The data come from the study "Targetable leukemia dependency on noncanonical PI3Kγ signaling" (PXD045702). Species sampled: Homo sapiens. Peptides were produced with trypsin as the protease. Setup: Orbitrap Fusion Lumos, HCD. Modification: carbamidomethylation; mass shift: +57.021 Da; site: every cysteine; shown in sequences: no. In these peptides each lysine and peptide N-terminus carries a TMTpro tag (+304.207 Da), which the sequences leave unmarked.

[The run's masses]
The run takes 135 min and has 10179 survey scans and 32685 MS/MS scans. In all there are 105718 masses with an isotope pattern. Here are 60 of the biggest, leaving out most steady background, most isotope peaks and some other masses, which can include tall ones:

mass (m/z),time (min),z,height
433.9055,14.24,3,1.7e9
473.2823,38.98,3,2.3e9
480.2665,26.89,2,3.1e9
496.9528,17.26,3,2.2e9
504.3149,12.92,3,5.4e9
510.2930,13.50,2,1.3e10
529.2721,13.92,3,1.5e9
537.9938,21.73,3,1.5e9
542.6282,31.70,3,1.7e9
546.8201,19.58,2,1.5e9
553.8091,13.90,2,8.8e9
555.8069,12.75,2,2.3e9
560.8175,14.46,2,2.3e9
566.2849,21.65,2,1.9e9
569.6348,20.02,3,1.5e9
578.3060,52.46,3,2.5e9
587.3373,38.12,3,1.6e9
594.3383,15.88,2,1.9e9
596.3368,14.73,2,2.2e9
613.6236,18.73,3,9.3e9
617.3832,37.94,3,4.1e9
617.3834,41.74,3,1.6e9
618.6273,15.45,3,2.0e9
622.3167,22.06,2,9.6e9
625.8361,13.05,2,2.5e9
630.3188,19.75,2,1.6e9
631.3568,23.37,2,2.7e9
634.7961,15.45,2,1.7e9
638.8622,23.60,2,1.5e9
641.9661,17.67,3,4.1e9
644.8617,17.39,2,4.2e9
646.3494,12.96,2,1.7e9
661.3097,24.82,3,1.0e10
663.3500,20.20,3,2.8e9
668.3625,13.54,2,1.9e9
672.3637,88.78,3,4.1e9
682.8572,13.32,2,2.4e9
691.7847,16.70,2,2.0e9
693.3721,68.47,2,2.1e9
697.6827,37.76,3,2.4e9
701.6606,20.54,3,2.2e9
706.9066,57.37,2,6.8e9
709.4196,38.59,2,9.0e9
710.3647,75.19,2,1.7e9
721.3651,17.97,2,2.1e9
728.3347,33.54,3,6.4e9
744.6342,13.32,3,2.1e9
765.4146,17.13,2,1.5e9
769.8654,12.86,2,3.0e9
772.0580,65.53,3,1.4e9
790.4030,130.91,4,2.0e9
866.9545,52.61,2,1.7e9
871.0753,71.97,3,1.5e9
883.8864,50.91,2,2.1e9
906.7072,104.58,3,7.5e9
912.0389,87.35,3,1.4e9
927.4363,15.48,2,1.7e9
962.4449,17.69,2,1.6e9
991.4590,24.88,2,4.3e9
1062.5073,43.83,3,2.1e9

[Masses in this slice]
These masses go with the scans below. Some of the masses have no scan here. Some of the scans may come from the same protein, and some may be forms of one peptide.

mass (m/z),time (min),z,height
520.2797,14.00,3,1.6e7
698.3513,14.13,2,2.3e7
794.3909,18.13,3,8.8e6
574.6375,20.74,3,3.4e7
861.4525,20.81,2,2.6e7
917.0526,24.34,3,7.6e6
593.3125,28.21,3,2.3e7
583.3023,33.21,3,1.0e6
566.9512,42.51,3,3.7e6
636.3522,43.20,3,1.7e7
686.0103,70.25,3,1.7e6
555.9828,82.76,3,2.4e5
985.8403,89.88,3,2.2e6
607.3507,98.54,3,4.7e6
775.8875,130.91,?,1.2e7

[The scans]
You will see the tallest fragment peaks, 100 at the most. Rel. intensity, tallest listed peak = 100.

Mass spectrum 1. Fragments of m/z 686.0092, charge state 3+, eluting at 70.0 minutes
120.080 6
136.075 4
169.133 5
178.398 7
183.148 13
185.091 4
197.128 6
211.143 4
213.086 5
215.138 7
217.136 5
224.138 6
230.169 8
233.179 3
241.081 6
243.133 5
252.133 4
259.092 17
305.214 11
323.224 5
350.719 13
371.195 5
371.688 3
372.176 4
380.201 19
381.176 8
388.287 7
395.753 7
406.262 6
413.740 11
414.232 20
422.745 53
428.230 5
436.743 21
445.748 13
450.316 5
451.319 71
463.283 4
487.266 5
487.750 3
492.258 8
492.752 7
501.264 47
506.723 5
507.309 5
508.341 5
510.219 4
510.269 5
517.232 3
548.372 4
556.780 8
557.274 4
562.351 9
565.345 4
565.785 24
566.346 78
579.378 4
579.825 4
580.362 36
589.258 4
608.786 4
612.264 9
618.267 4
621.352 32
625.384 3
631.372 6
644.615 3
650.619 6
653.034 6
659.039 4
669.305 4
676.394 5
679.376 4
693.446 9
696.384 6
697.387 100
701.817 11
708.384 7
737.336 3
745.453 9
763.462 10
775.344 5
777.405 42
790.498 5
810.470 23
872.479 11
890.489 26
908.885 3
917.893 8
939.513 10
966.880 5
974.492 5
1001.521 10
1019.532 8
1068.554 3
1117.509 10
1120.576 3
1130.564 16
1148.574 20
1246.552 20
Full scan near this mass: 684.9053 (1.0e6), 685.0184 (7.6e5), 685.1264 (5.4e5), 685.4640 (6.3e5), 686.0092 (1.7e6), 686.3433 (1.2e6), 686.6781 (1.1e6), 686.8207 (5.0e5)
Top candidate: TTNSS(+79.97)LEEIMDK [0.95]
From: Intermembrane lipid transfer protein VPS13C (VPS13C, Q709C8)
Peak assignments: 215.14 [int LE-CO], 241.08 [int EE-H2O], 243.13 [int LE], 259.09 [int EE], 305.21 [cleaved tag], 372.18 [int LEE], 406.26 [b1], 451.32 [y1], 507.31 [b2], 566.35 [y2], 621.35 [b3], 679.38 [y3-H2O], 697.39 [y3], 708.38 [b4], 777.41 [b5-H3PO4], 810.47 [y4], 890.49 [b6-H3PO4], 939.51 [y5], 1019.53 [b7-H3PO4], 1068.55 [y6], 1117.51 [b7], 1148.57 [b8-H3PO4], 1246.55 [b8]

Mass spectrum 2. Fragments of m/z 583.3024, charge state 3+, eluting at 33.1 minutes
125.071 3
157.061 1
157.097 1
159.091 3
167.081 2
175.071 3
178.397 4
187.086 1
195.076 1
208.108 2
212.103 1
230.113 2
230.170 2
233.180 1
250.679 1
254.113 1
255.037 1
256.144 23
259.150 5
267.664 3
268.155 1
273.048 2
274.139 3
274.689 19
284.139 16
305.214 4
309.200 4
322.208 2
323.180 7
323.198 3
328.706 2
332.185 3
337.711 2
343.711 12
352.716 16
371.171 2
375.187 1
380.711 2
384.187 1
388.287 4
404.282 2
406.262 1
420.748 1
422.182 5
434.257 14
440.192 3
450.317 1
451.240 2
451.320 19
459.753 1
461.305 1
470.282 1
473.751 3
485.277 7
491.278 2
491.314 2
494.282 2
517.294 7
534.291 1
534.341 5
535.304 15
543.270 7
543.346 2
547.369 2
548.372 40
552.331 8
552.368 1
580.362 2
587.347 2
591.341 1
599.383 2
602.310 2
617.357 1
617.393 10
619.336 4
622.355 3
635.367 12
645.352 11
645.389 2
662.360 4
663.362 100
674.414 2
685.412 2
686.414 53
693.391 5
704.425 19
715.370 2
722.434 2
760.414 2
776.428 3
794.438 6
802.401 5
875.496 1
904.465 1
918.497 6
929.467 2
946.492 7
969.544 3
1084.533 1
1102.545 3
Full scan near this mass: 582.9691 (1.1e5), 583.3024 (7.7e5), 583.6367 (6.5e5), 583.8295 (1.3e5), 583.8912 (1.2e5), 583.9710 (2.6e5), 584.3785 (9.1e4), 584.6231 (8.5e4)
Top candidate: ETQPWSS(+79.97)PK [0.99]
From: Neurofibromin (NF1, P21359)
Peak assignments: 159.09 [immonium W], 212.10 [int TQ-H2O], 230.11 [int TQ], 255.04 [int SS(+79.97)], 256.14 [int PW-CO], 274.69 [y2 2+], 284.14 [int PW], 305.21 [cleaved tag], 309.20 [y3-H3PO4 2+], 352.72 [y4-H3PO4 2+], 371.17 [int PWS], 406.26 [a1], 434.26 [b1], 451.32 [y1], 494.28 [y6-H3PO4 2+], 517.29 [b2-H2O], 535.30 [b2], 543.27 [y6 2+], 548.37 [y2], 617.39 [y3-H3PO4], 635.37 [a3], 645.35 [b3-H2O], 663.36 [b3], 704.43 [y4-H3PO4], 715.37 [y3], 760.41 [b4], 802.40 [y4], 918.50 [a5], 929.47 [b5-NH3], 946.49 [b5], 1102.55 [b7-H3PO4]

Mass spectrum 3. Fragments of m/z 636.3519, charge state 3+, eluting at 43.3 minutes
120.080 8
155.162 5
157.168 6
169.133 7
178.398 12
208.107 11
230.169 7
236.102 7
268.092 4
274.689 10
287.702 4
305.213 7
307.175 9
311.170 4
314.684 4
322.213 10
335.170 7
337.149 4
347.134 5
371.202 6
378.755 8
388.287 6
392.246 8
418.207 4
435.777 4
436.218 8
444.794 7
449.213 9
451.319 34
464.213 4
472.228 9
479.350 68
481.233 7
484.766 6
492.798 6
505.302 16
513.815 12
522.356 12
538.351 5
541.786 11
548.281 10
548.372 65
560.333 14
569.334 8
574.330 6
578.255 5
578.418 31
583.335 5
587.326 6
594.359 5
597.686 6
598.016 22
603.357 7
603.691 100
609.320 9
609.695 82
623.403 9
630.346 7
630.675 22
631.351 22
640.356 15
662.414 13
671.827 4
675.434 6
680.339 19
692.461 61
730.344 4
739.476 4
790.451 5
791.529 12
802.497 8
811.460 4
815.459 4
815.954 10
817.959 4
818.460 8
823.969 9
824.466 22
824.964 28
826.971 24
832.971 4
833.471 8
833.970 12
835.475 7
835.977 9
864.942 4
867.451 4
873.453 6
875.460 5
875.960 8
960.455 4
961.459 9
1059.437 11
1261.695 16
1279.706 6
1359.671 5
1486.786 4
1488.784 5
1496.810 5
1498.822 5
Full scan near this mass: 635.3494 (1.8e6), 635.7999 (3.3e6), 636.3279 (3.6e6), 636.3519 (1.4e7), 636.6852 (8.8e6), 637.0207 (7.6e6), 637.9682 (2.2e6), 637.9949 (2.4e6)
Top candidate: LRS(+79.97)INNYNPK [0.99]
From: YTH domain-containing family protein 2 (YTHDF2, Q9Y5A9)
Peak assignments: 274.69 [y2 2+], 287.70 [b2 2+], 305.21 [cleaved tag], 322.21 [b3-H3PO4 2+], 371.20 [b3 2+], 378.76 [b4-H3PO4 2+], 435.78 [b5-H3PO4 2+], 451.32 [y1], 484.77 [b5 2+], 492.80 [b6-H3PO4 2+], 541.79 [b6 2+], 548.37 [y2], 574.33 [b7-H3PO4 2+], 603.69 [prec-H3PO4 3+], 630.35 [prec-H2O 3+], 630.68 [prec-NH3 3+], 631.35 [b8-H3PO4 2+], 662.41 [y3], 671.83 [b8-NH3 2+], 680.34 [b8 2+], 1261.70 [b8-H3PO4], 1359.67 [b8]

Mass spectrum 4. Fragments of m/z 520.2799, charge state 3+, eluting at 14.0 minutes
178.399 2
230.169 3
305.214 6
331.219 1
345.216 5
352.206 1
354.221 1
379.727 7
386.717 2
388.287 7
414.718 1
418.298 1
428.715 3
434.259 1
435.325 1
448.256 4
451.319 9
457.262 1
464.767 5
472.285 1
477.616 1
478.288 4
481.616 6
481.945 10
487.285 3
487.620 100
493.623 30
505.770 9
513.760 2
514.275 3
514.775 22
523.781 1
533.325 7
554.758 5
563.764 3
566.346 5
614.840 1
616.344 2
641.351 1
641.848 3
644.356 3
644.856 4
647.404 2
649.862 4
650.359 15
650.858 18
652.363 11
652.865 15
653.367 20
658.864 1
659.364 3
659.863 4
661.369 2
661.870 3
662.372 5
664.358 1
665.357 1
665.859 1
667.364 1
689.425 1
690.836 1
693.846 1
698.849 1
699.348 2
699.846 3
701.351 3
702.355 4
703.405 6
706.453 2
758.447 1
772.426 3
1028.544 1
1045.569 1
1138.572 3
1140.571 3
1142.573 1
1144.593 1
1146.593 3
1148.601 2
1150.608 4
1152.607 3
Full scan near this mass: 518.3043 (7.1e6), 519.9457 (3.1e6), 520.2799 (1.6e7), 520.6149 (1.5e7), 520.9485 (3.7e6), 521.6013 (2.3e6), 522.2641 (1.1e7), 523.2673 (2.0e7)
Top candidate: LDRS(+79.97)HDK [0.99]
From: Polyglutamine-binding protein 1 (PQBP1, O60828)
Peak assignments: 305.21 [cleaved tag], 345.22 [b3 2+], 352.21 [y3 2+], 379.73 [b4-H3PO4 2+], 386.72 [y4-H3PO4 2+], 418.30 [b1], 428.72 [b4 2+], 448.26 [b5-H3PO4 2+], 451.32 [y1], 464.77 [y5-H3PO4 2+], 487.62 [prec-H3PO4 3+], 505.77 [b6-H3PO4 2+], 513.76 [y5 2+], 514.28 [prec-H2O 3+], 533.33 [b2], 554.76 [b6 2+], 566.35 [y2], 689.43 [b3], 703.41 [y3], 758.45 [b4-H3PO4], 772.43 [y4-H3PO4]

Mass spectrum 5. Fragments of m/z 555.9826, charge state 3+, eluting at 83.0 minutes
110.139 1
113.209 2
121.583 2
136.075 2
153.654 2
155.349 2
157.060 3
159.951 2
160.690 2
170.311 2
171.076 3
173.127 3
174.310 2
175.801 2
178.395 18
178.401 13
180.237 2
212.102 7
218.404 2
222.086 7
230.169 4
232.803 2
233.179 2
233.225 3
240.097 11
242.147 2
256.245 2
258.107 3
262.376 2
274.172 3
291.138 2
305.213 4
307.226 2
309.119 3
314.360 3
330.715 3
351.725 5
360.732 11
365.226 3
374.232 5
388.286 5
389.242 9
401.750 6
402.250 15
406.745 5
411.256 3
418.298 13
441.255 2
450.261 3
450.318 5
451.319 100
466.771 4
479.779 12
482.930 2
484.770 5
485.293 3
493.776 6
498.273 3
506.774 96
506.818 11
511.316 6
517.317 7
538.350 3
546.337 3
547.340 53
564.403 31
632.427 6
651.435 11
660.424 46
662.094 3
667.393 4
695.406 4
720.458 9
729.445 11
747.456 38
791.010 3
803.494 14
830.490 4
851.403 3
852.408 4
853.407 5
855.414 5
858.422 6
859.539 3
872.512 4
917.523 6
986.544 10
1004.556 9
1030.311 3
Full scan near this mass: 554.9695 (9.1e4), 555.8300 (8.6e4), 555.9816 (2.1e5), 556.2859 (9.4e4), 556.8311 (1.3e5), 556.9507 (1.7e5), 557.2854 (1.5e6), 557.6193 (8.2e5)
Top candidate: LEISTS(+79.97)SLK [0.95]
From: Aftiphilin (AFTPH, Q6ULP2)
Peak assignments: 305.21 [cleaved tag], 360.73 [y4-H3PO4 2+], 411.26 [y5-H3PO4 2+], 418.30 [b1], 451.32 [y1], 511.32 [y7-H3PO4 2+], 547.34 [b2], 564.40 [y2], 632.43 [a3], 651.44 [y3], 660.42 [b3], 720.46 [y4-H3PO4], 729.45 [b4-H2O], 747.46 [b4], 830.49 [b5-H2O], 917.52 [b6-H3PO4], 1004.56 [b7-H3PO4]

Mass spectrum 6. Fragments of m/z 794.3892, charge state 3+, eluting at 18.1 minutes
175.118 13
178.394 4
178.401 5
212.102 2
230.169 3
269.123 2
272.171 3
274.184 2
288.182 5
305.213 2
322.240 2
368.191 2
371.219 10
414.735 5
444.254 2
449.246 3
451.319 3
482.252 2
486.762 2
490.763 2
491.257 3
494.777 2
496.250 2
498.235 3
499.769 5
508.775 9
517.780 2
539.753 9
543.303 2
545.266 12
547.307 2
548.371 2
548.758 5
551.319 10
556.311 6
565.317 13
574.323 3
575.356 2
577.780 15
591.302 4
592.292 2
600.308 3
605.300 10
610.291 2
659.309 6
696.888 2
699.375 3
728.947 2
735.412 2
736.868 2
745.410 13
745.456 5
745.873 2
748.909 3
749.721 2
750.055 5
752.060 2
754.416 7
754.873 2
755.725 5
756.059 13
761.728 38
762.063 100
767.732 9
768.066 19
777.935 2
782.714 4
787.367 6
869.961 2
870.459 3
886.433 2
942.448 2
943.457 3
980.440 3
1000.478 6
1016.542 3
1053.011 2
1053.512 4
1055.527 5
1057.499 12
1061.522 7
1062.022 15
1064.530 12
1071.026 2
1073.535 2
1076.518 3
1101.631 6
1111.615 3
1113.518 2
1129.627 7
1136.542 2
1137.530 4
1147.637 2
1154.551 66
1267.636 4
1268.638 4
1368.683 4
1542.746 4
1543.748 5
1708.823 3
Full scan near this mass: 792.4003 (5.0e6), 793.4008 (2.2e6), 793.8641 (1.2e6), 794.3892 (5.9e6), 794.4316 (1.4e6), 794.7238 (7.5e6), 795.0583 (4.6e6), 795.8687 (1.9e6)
Top candidate: RNPS(+79.97)SSTLPGGGVQNPSADR [0.98]
From: ADP-ribosylation factor-binding protein GGA2 (GGA2, Q9UJY4)
Peak assignments: 175.12 [y1], 212.10 [int NP], 269.12 [int PGGG], 288.18 [b2 2+], 305.21 [cleaved tag], 368.19 [int PGGGV], 371.22 [b4-H3PO4 2+], 414.74 [b5-H3PO4 2+], 496.25 [int PGGGVQ], 498.24 [b6-H2O 2+], 508.78 [b7-H3PO4 2+], 545.27 [y5], 548.76 [b7-H2O 2+], 565.32 [b8-H3PO4 2+], 575.36 [b2], 577.78 [y12 2+], 605.30 [b8-H2O 2+], 659.31 [y6], 699.38 [b12-H3PO4 2+], 748.91 [b13-H3PO4 2+], 761.73 [prec-H3PO4 3+], 762.06 [prec-H3PO4 3+ isotope], 787.37 [y7], 869.96 [b15-H3PO4 2+], 870.46 [b15-H3PO4 2+ isotope], 886.43 [y8], 943.46 [y9], 1000.48 [y10], 1016.54 [b7-H3PO4], 1057.50 [y11], 1129.63 [b8-H3PO4], 1136.54 [y12-H2O], 1137.53 [y12-NH3], 1154.55 [y12], 1267.64 [y13], 1268.64 [y13 isotope], 1368.68 [y14], 1542.75 [y16], 1543.75 [y16 isotope], 1708.82 [y18-H3PO4]

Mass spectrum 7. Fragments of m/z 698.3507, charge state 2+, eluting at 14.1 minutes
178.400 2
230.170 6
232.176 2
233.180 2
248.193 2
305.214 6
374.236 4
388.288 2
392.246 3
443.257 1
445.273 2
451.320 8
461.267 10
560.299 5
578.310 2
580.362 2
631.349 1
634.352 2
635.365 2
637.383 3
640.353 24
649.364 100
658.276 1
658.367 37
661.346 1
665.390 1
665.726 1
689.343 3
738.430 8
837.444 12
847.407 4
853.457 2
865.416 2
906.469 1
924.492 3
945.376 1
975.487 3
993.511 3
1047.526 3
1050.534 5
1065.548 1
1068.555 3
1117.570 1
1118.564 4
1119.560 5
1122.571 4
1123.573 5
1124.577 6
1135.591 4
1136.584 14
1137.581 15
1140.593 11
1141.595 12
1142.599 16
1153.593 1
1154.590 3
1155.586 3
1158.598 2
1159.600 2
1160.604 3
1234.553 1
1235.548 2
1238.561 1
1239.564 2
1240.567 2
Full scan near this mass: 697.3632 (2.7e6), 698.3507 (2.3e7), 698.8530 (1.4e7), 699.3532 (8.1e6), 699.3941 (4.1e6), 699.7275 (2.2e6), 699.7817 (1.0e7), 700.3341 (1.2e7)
Top candidate: S(+79.97)ADTGEK [0.90]
From: Intermembrane lipid transfer protein VPS13C (VPS13C, Q709C8)
Peak assignments: 305.21 [cleaved tag], 445.27 [b2-H3PO4], 451.32 [y1], 560.30 [b3-H3PO4], 580.36 [y2], 637.38 [y3], 649.36 [prec-H3PO4 2+], 658.28 [b3], 661.35 [b4-H3PO4], 689.34 [prec-H2O 2+], 738.43 [y4], 847.41 [b6-H3PO4], 853.46 [y5], 924.49 [y6]

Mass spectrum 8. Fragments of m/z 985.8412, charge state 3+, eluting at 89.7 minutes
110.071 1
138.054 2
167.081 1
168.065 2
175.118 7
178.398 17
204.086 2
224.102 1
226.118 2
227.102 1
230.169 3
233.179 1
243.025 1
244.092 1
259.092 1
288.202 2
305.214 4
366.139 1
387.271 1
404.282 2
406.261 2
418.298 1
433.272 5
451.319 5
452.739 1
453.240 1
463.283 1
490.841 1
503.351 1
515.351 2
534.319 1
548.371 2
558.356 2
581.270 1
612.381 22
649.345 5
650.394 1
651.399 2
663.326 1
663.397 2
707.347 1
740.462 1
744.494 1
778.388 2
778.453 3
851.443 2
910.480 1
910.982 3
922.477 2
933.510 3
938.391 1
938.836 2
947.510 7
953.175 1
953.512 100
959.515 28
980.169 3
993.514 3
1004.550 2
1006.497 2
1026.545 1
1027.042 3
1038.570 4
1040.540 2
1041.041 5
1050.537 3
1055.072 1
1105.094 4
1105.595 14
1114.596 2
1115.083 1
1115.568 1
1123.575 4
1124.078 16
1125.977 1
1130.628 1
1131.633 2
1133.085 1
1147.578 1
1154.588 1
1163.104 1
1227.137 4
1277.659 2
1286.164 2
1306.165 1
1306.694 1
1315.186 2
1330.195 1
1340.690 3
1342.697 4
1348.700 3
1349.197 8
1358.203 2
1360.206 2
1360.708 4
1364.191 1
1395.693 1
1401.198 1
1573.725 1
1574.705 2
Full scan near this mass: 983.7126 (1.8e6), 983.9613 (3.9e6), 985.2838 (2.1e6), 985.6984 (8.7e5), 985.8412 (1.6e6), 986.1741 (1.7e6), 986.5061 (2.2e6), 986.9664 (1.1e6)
Top candidate: TGADTTAAGPLFQQRPYPS(+79.97)PGAVLR [0.99]
From: Polyglutamine-binding protein 1 (PQBP1, O60828)
Peak assignments: 175.12 [y1], 288.20 [y2], 305.21 [cleaved tag], 387.27 [y3], 406.26 [b1], 463.28 [b2], 534.32 [b3], 612.38 [y6], 649.35 [b4], 778.45 [y8-H3PO4], 851.44 [b6], 910.48 [b15 2+], 922.48 [b7], 953.18 [prec-H3PO4 3+], 980.17 [prec-NH3 3+], 993.51 [b8], 1038.57 [y10-H3PO4], 1040.54 [b17 2+], 1041.04 [b17 2+ isotope], 1050.54 [b9], 1105.09 [y21-H3PO4 2+], 1123.58 [b19-H3PO4 2+], 1147.58 [b10]

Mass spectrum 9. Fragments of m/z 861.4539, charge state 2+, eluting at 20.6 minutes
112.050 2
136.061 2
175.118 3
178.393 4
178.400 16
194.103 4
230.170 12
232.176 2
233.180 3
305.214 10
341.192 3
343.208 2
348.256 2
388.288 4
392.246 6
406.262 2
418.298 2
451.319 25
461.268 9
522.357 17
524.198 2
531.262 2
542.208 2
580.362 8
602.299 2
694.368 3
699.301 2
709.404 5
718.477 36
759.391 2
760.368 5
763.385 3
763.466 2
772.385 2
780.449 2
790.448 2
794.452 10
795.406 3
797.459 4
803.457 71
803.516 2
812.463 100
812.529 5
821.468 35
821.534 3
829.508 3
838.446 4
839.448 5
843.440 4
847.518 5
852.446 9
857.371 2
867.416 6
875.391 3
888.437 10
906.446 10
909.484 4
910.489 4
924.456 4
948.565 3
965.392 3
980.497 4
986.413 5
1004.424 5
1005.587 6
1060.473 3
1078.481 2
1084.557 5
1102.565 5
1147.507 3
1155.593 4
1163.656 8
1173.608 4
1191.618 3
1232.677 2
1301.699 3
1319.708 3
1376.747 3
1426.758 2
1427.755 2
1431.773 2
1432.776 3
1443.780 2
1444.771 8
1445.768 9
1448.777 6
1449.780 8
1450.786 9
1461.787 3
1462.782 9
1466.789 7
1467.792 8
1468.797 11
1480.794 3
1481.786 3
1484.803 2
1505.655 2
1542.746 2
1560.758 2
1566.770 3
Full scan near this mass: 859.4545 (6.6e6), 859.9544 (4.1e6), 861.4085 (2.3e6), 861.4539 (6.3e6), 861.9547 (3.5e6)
Top candidate: SS(+79.97)GTGTEPVAK [0.98]
From: Aftiphilin (AFTPH, Q6ULP2)
Peak assignments: 305.21 [cleaved tag], 392.25 [b1], 451.32 [y1], 461.27 [b2-H3PO4], 522.36 [y2], 699.30 [b4-H2O], 718.48 [y4], 812.46 [prec-H3PO4 2+], 829.51 [y5-H2O], 847.52 [y5], 852.45 [prec-H2O 2+], 857.37 [b6-H2O], 906.45 [b7-H3PO4], 948.57 [y6], 986.41 [b7-H2O], 1004.42 [b7], 1005.59 [y7], 1102.57 [b9-H3PO4], 1163.66 [y9], 1173.61 [b10-H3PO4], 1232.68 [y10-H3PO4]

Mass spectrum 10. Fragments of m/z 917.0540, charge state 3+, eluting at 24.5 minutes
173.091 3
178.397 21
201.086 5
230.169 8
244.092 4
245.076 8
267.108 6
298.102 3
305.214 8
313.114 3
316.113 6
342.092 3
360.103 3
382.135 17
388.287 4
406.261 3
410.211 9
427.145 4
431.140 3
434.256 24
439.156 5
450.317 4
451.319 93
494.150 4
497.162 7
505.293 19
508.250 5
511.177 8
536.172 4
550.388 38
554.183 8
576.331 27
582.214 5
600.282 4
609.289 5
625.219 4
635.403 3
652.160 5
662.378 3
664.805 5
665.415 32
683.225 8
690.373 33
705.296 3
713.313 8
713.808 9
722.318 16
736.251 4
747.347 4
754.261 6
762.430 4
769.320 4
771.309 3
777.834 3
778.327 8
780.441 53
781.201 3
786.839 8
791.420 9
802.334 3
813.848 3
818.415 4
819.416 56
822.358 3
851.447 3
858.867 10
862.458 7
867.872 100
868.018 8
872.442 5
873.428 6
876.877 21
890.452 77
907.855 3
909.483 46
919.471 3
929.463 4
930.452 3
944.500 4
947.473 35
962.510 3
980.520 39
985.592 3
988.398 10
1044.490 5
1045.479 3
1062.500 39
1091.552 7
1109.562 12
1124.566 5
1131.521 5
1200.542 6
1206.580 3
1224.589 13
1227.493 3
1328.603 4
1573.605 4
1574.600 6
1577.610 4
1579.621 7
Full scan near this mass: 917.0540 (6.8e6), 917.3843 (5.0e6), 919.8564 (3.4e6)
Top candidate: unknown

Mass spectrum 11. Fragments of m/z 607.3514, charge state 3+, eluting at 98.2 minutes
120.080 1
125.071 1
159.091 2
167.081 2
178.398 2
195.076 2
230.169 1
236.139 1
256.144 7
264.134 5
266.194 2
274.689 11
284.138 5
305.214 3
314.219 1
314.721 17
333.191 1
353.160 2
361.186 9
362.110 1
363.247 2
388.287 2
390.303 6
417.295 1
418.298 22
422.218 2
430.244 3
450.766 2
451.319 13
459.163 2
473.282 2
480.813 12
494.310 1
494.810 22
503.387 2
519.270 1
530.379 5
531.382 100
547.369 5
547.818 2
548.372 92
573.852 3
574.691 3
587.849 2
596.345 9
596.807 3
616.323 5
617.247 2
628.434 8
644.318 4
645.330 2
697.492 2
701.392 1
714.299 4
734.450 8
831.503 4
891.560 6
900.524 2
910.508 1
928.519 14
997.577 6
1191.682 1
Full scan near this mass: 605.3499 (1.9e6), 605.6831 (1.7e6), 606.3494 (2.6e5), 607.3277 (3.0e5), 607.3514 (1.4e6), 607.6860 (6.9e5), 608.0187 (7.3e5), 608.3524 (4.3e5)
Top candidate: ILPPPS(+79.97)PWPK [0.99]
From: ADP-ribosylation factor-binding protein GGA2 (GGA2, Q9UJY4)
Peak assignments: 159.09 [immonium W], 256.14 [int PW-CO], 274.69 [y2 2+], 284.14 [int PW], 305.21 [cleaved tag], 362.11 [int PPS(+79.97)], 390.30 [a1], 418.30 [b1], 450.77 [y5-H3PO4 2+], 451.32 [y1], 459.16 [int PPPS(+79.97)], 503.39 [a2], 531.38 [b2], 547.82 [y7-H3PO4 2+], 548.37 [y2], 574.69 [prec-H3PO4 3+], 596.35 [y8-H3PO4 2+], 596.81 [y7 2+], 628.43 [b3], 645.33 [y8 2+], 734.45 [y3], 831.50 [y4], 891.56 [b6-H3PO4], 900.52 [y5-H3PO4], 997.58 [y6-H3PO4], 1191.68 [y8-H3PO4]

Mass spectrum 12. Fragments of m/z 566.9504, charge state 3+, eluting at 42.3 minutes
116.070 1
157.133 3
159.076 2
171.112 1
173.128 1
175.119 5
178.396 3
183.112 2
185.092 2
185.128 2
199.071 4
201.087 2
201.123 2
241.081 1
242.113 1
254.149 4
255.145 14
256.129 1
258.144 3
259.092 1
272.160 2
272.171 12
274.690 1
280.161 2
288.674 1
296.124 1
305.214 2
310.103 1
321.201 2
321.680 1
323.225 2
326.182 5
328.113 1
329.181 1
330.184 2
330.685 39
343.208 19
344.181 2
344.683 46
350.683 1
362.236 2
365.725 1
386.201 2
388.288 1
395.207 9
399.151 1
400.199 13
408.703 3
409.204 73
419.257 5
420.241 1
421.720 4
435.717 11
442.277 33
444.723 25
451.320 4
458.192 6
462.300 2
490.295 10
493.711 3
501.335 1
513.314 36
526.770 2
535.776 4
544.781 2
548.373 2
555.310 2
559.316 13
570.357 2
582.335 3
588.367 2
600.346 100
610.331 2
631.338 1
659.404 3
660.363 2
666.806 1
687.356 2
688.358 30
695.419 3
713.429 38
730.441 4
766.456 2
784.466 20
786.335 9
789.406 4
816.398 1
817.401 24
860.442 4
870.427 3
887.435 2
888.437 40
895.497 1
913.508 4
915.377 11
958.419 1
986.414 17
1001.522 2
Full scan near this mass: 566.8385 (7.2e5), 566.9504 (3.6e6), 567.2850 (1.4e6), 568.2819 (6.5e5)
Top candidate: GGAS(+79.97)EEALSAVAPR [0.99]
From: Synaptojanin-2 (SYNJ2, O15056)
Peak assignments: 157.13 [int AL-CO], 159.08 [int SA], 171.11 [int AV], 173.13 [int LS-CO], 175.12 [y1], 183.11 [int LS-H2O], 185.13 [int AL], 201.09 [int EA], 201.12 [int LS], 241.08 [int EE-H2O], 254.15 [int ALS-H2O], 255.15 [y2-NH3], 258.14 [int SAV], 259.09 [int EE], 272.16 [int ALS], 272.17 [y2], 305.21 [cleaved tag], 326.18 [y3-NH3], 329.18 [int SAVA], 343.21 [y3], 362.24 [b1], 419.26 [b2], 442.28 [y4], 462.30 [a3], 490.30 [b3], 513.31 [y5], 559.32 [b4-H3PO4], 582.34 [y6-H2O], 600.35 [y6], 688.36 [b5-H3PO4], 695.42 [y7-H2O], 713.43 [y7], 766.46 [y8-H2O], 784.47 [y8], 786.34 [b5], 817.40 [b6-H3PO4], 888.44 [b7-H3PO4], 895.50 [y9-H2O], 913.51 [y9], 915.38 [b6], 958.42 [a7], 986.41 [b7], 1001.52 [b8-H3PO4]

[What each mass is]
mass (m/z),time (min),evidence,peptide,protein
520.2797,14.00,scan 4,LDRS(+79.97)HDK,PQBP1
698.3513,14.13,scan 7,S(+79.97)ADTGEK,VPS13C
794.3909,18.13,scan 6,RNPS(+79.97)SSTLPGGGVQNPSADR,GGA2
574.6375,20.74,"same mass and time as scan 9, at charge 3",SS(+79.97)GTGTEPVAK,AFTPH
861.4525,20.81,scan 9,SS(+79.97)GTGTEPVAK,AFTPH
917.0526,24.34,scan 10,unknown,-
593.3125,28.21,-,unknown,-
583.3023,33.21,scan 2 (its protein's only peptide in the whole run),ETQPWSS(+79.97)PK,NF1 (rests on one peptide)
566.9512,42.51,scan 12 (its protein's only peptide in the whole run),GGAS(+79.97)EEALSAVAPR,SYNJ2 (rests on one peptide)
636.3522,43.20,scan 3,LRS(+79.97)INNYNPK,YTHDF2
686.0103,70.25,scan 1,TTNSS(+79.97)LEEIMDK,VPS13C
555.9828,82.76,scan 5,LEISTS(+79.97)SLK,AFTPH
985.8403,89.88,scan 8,TGADTTAAGPLFQQRPYPS(+79.97)PGAVLR,PQBP1
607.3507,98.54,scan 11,ILPPPS(+79.97)PWPK,GGA2
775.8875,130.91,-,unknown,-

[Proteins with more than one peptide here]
- Scans 1 and 7: 2 peptides of Intermembrane lipid transfer protein VPS13C (VPS13C, Q709C8). These scans cover residues 463-469 and 733-744 of its 3753 residues.
- Scans 4 and 8: 2 peptides of Polyglutamine-binding protein 1 (PQBP1, O60828). These scans cover residues 103-109 and 229-253 of its 265 residues.
- Scans 5 and 9: 2 peptides of Aftiphilin (AFTPH, Q6ULP2). These scans cover residues 517-527 and 860-868 of its 936 residues.
- Scans 6 and 11: 2 peptides of ADP-ribosylation factor-binding protein GGA2 (GGA2, Q9UJY4). These scans cover residues 172-181 and 397-416 of its 613 residues.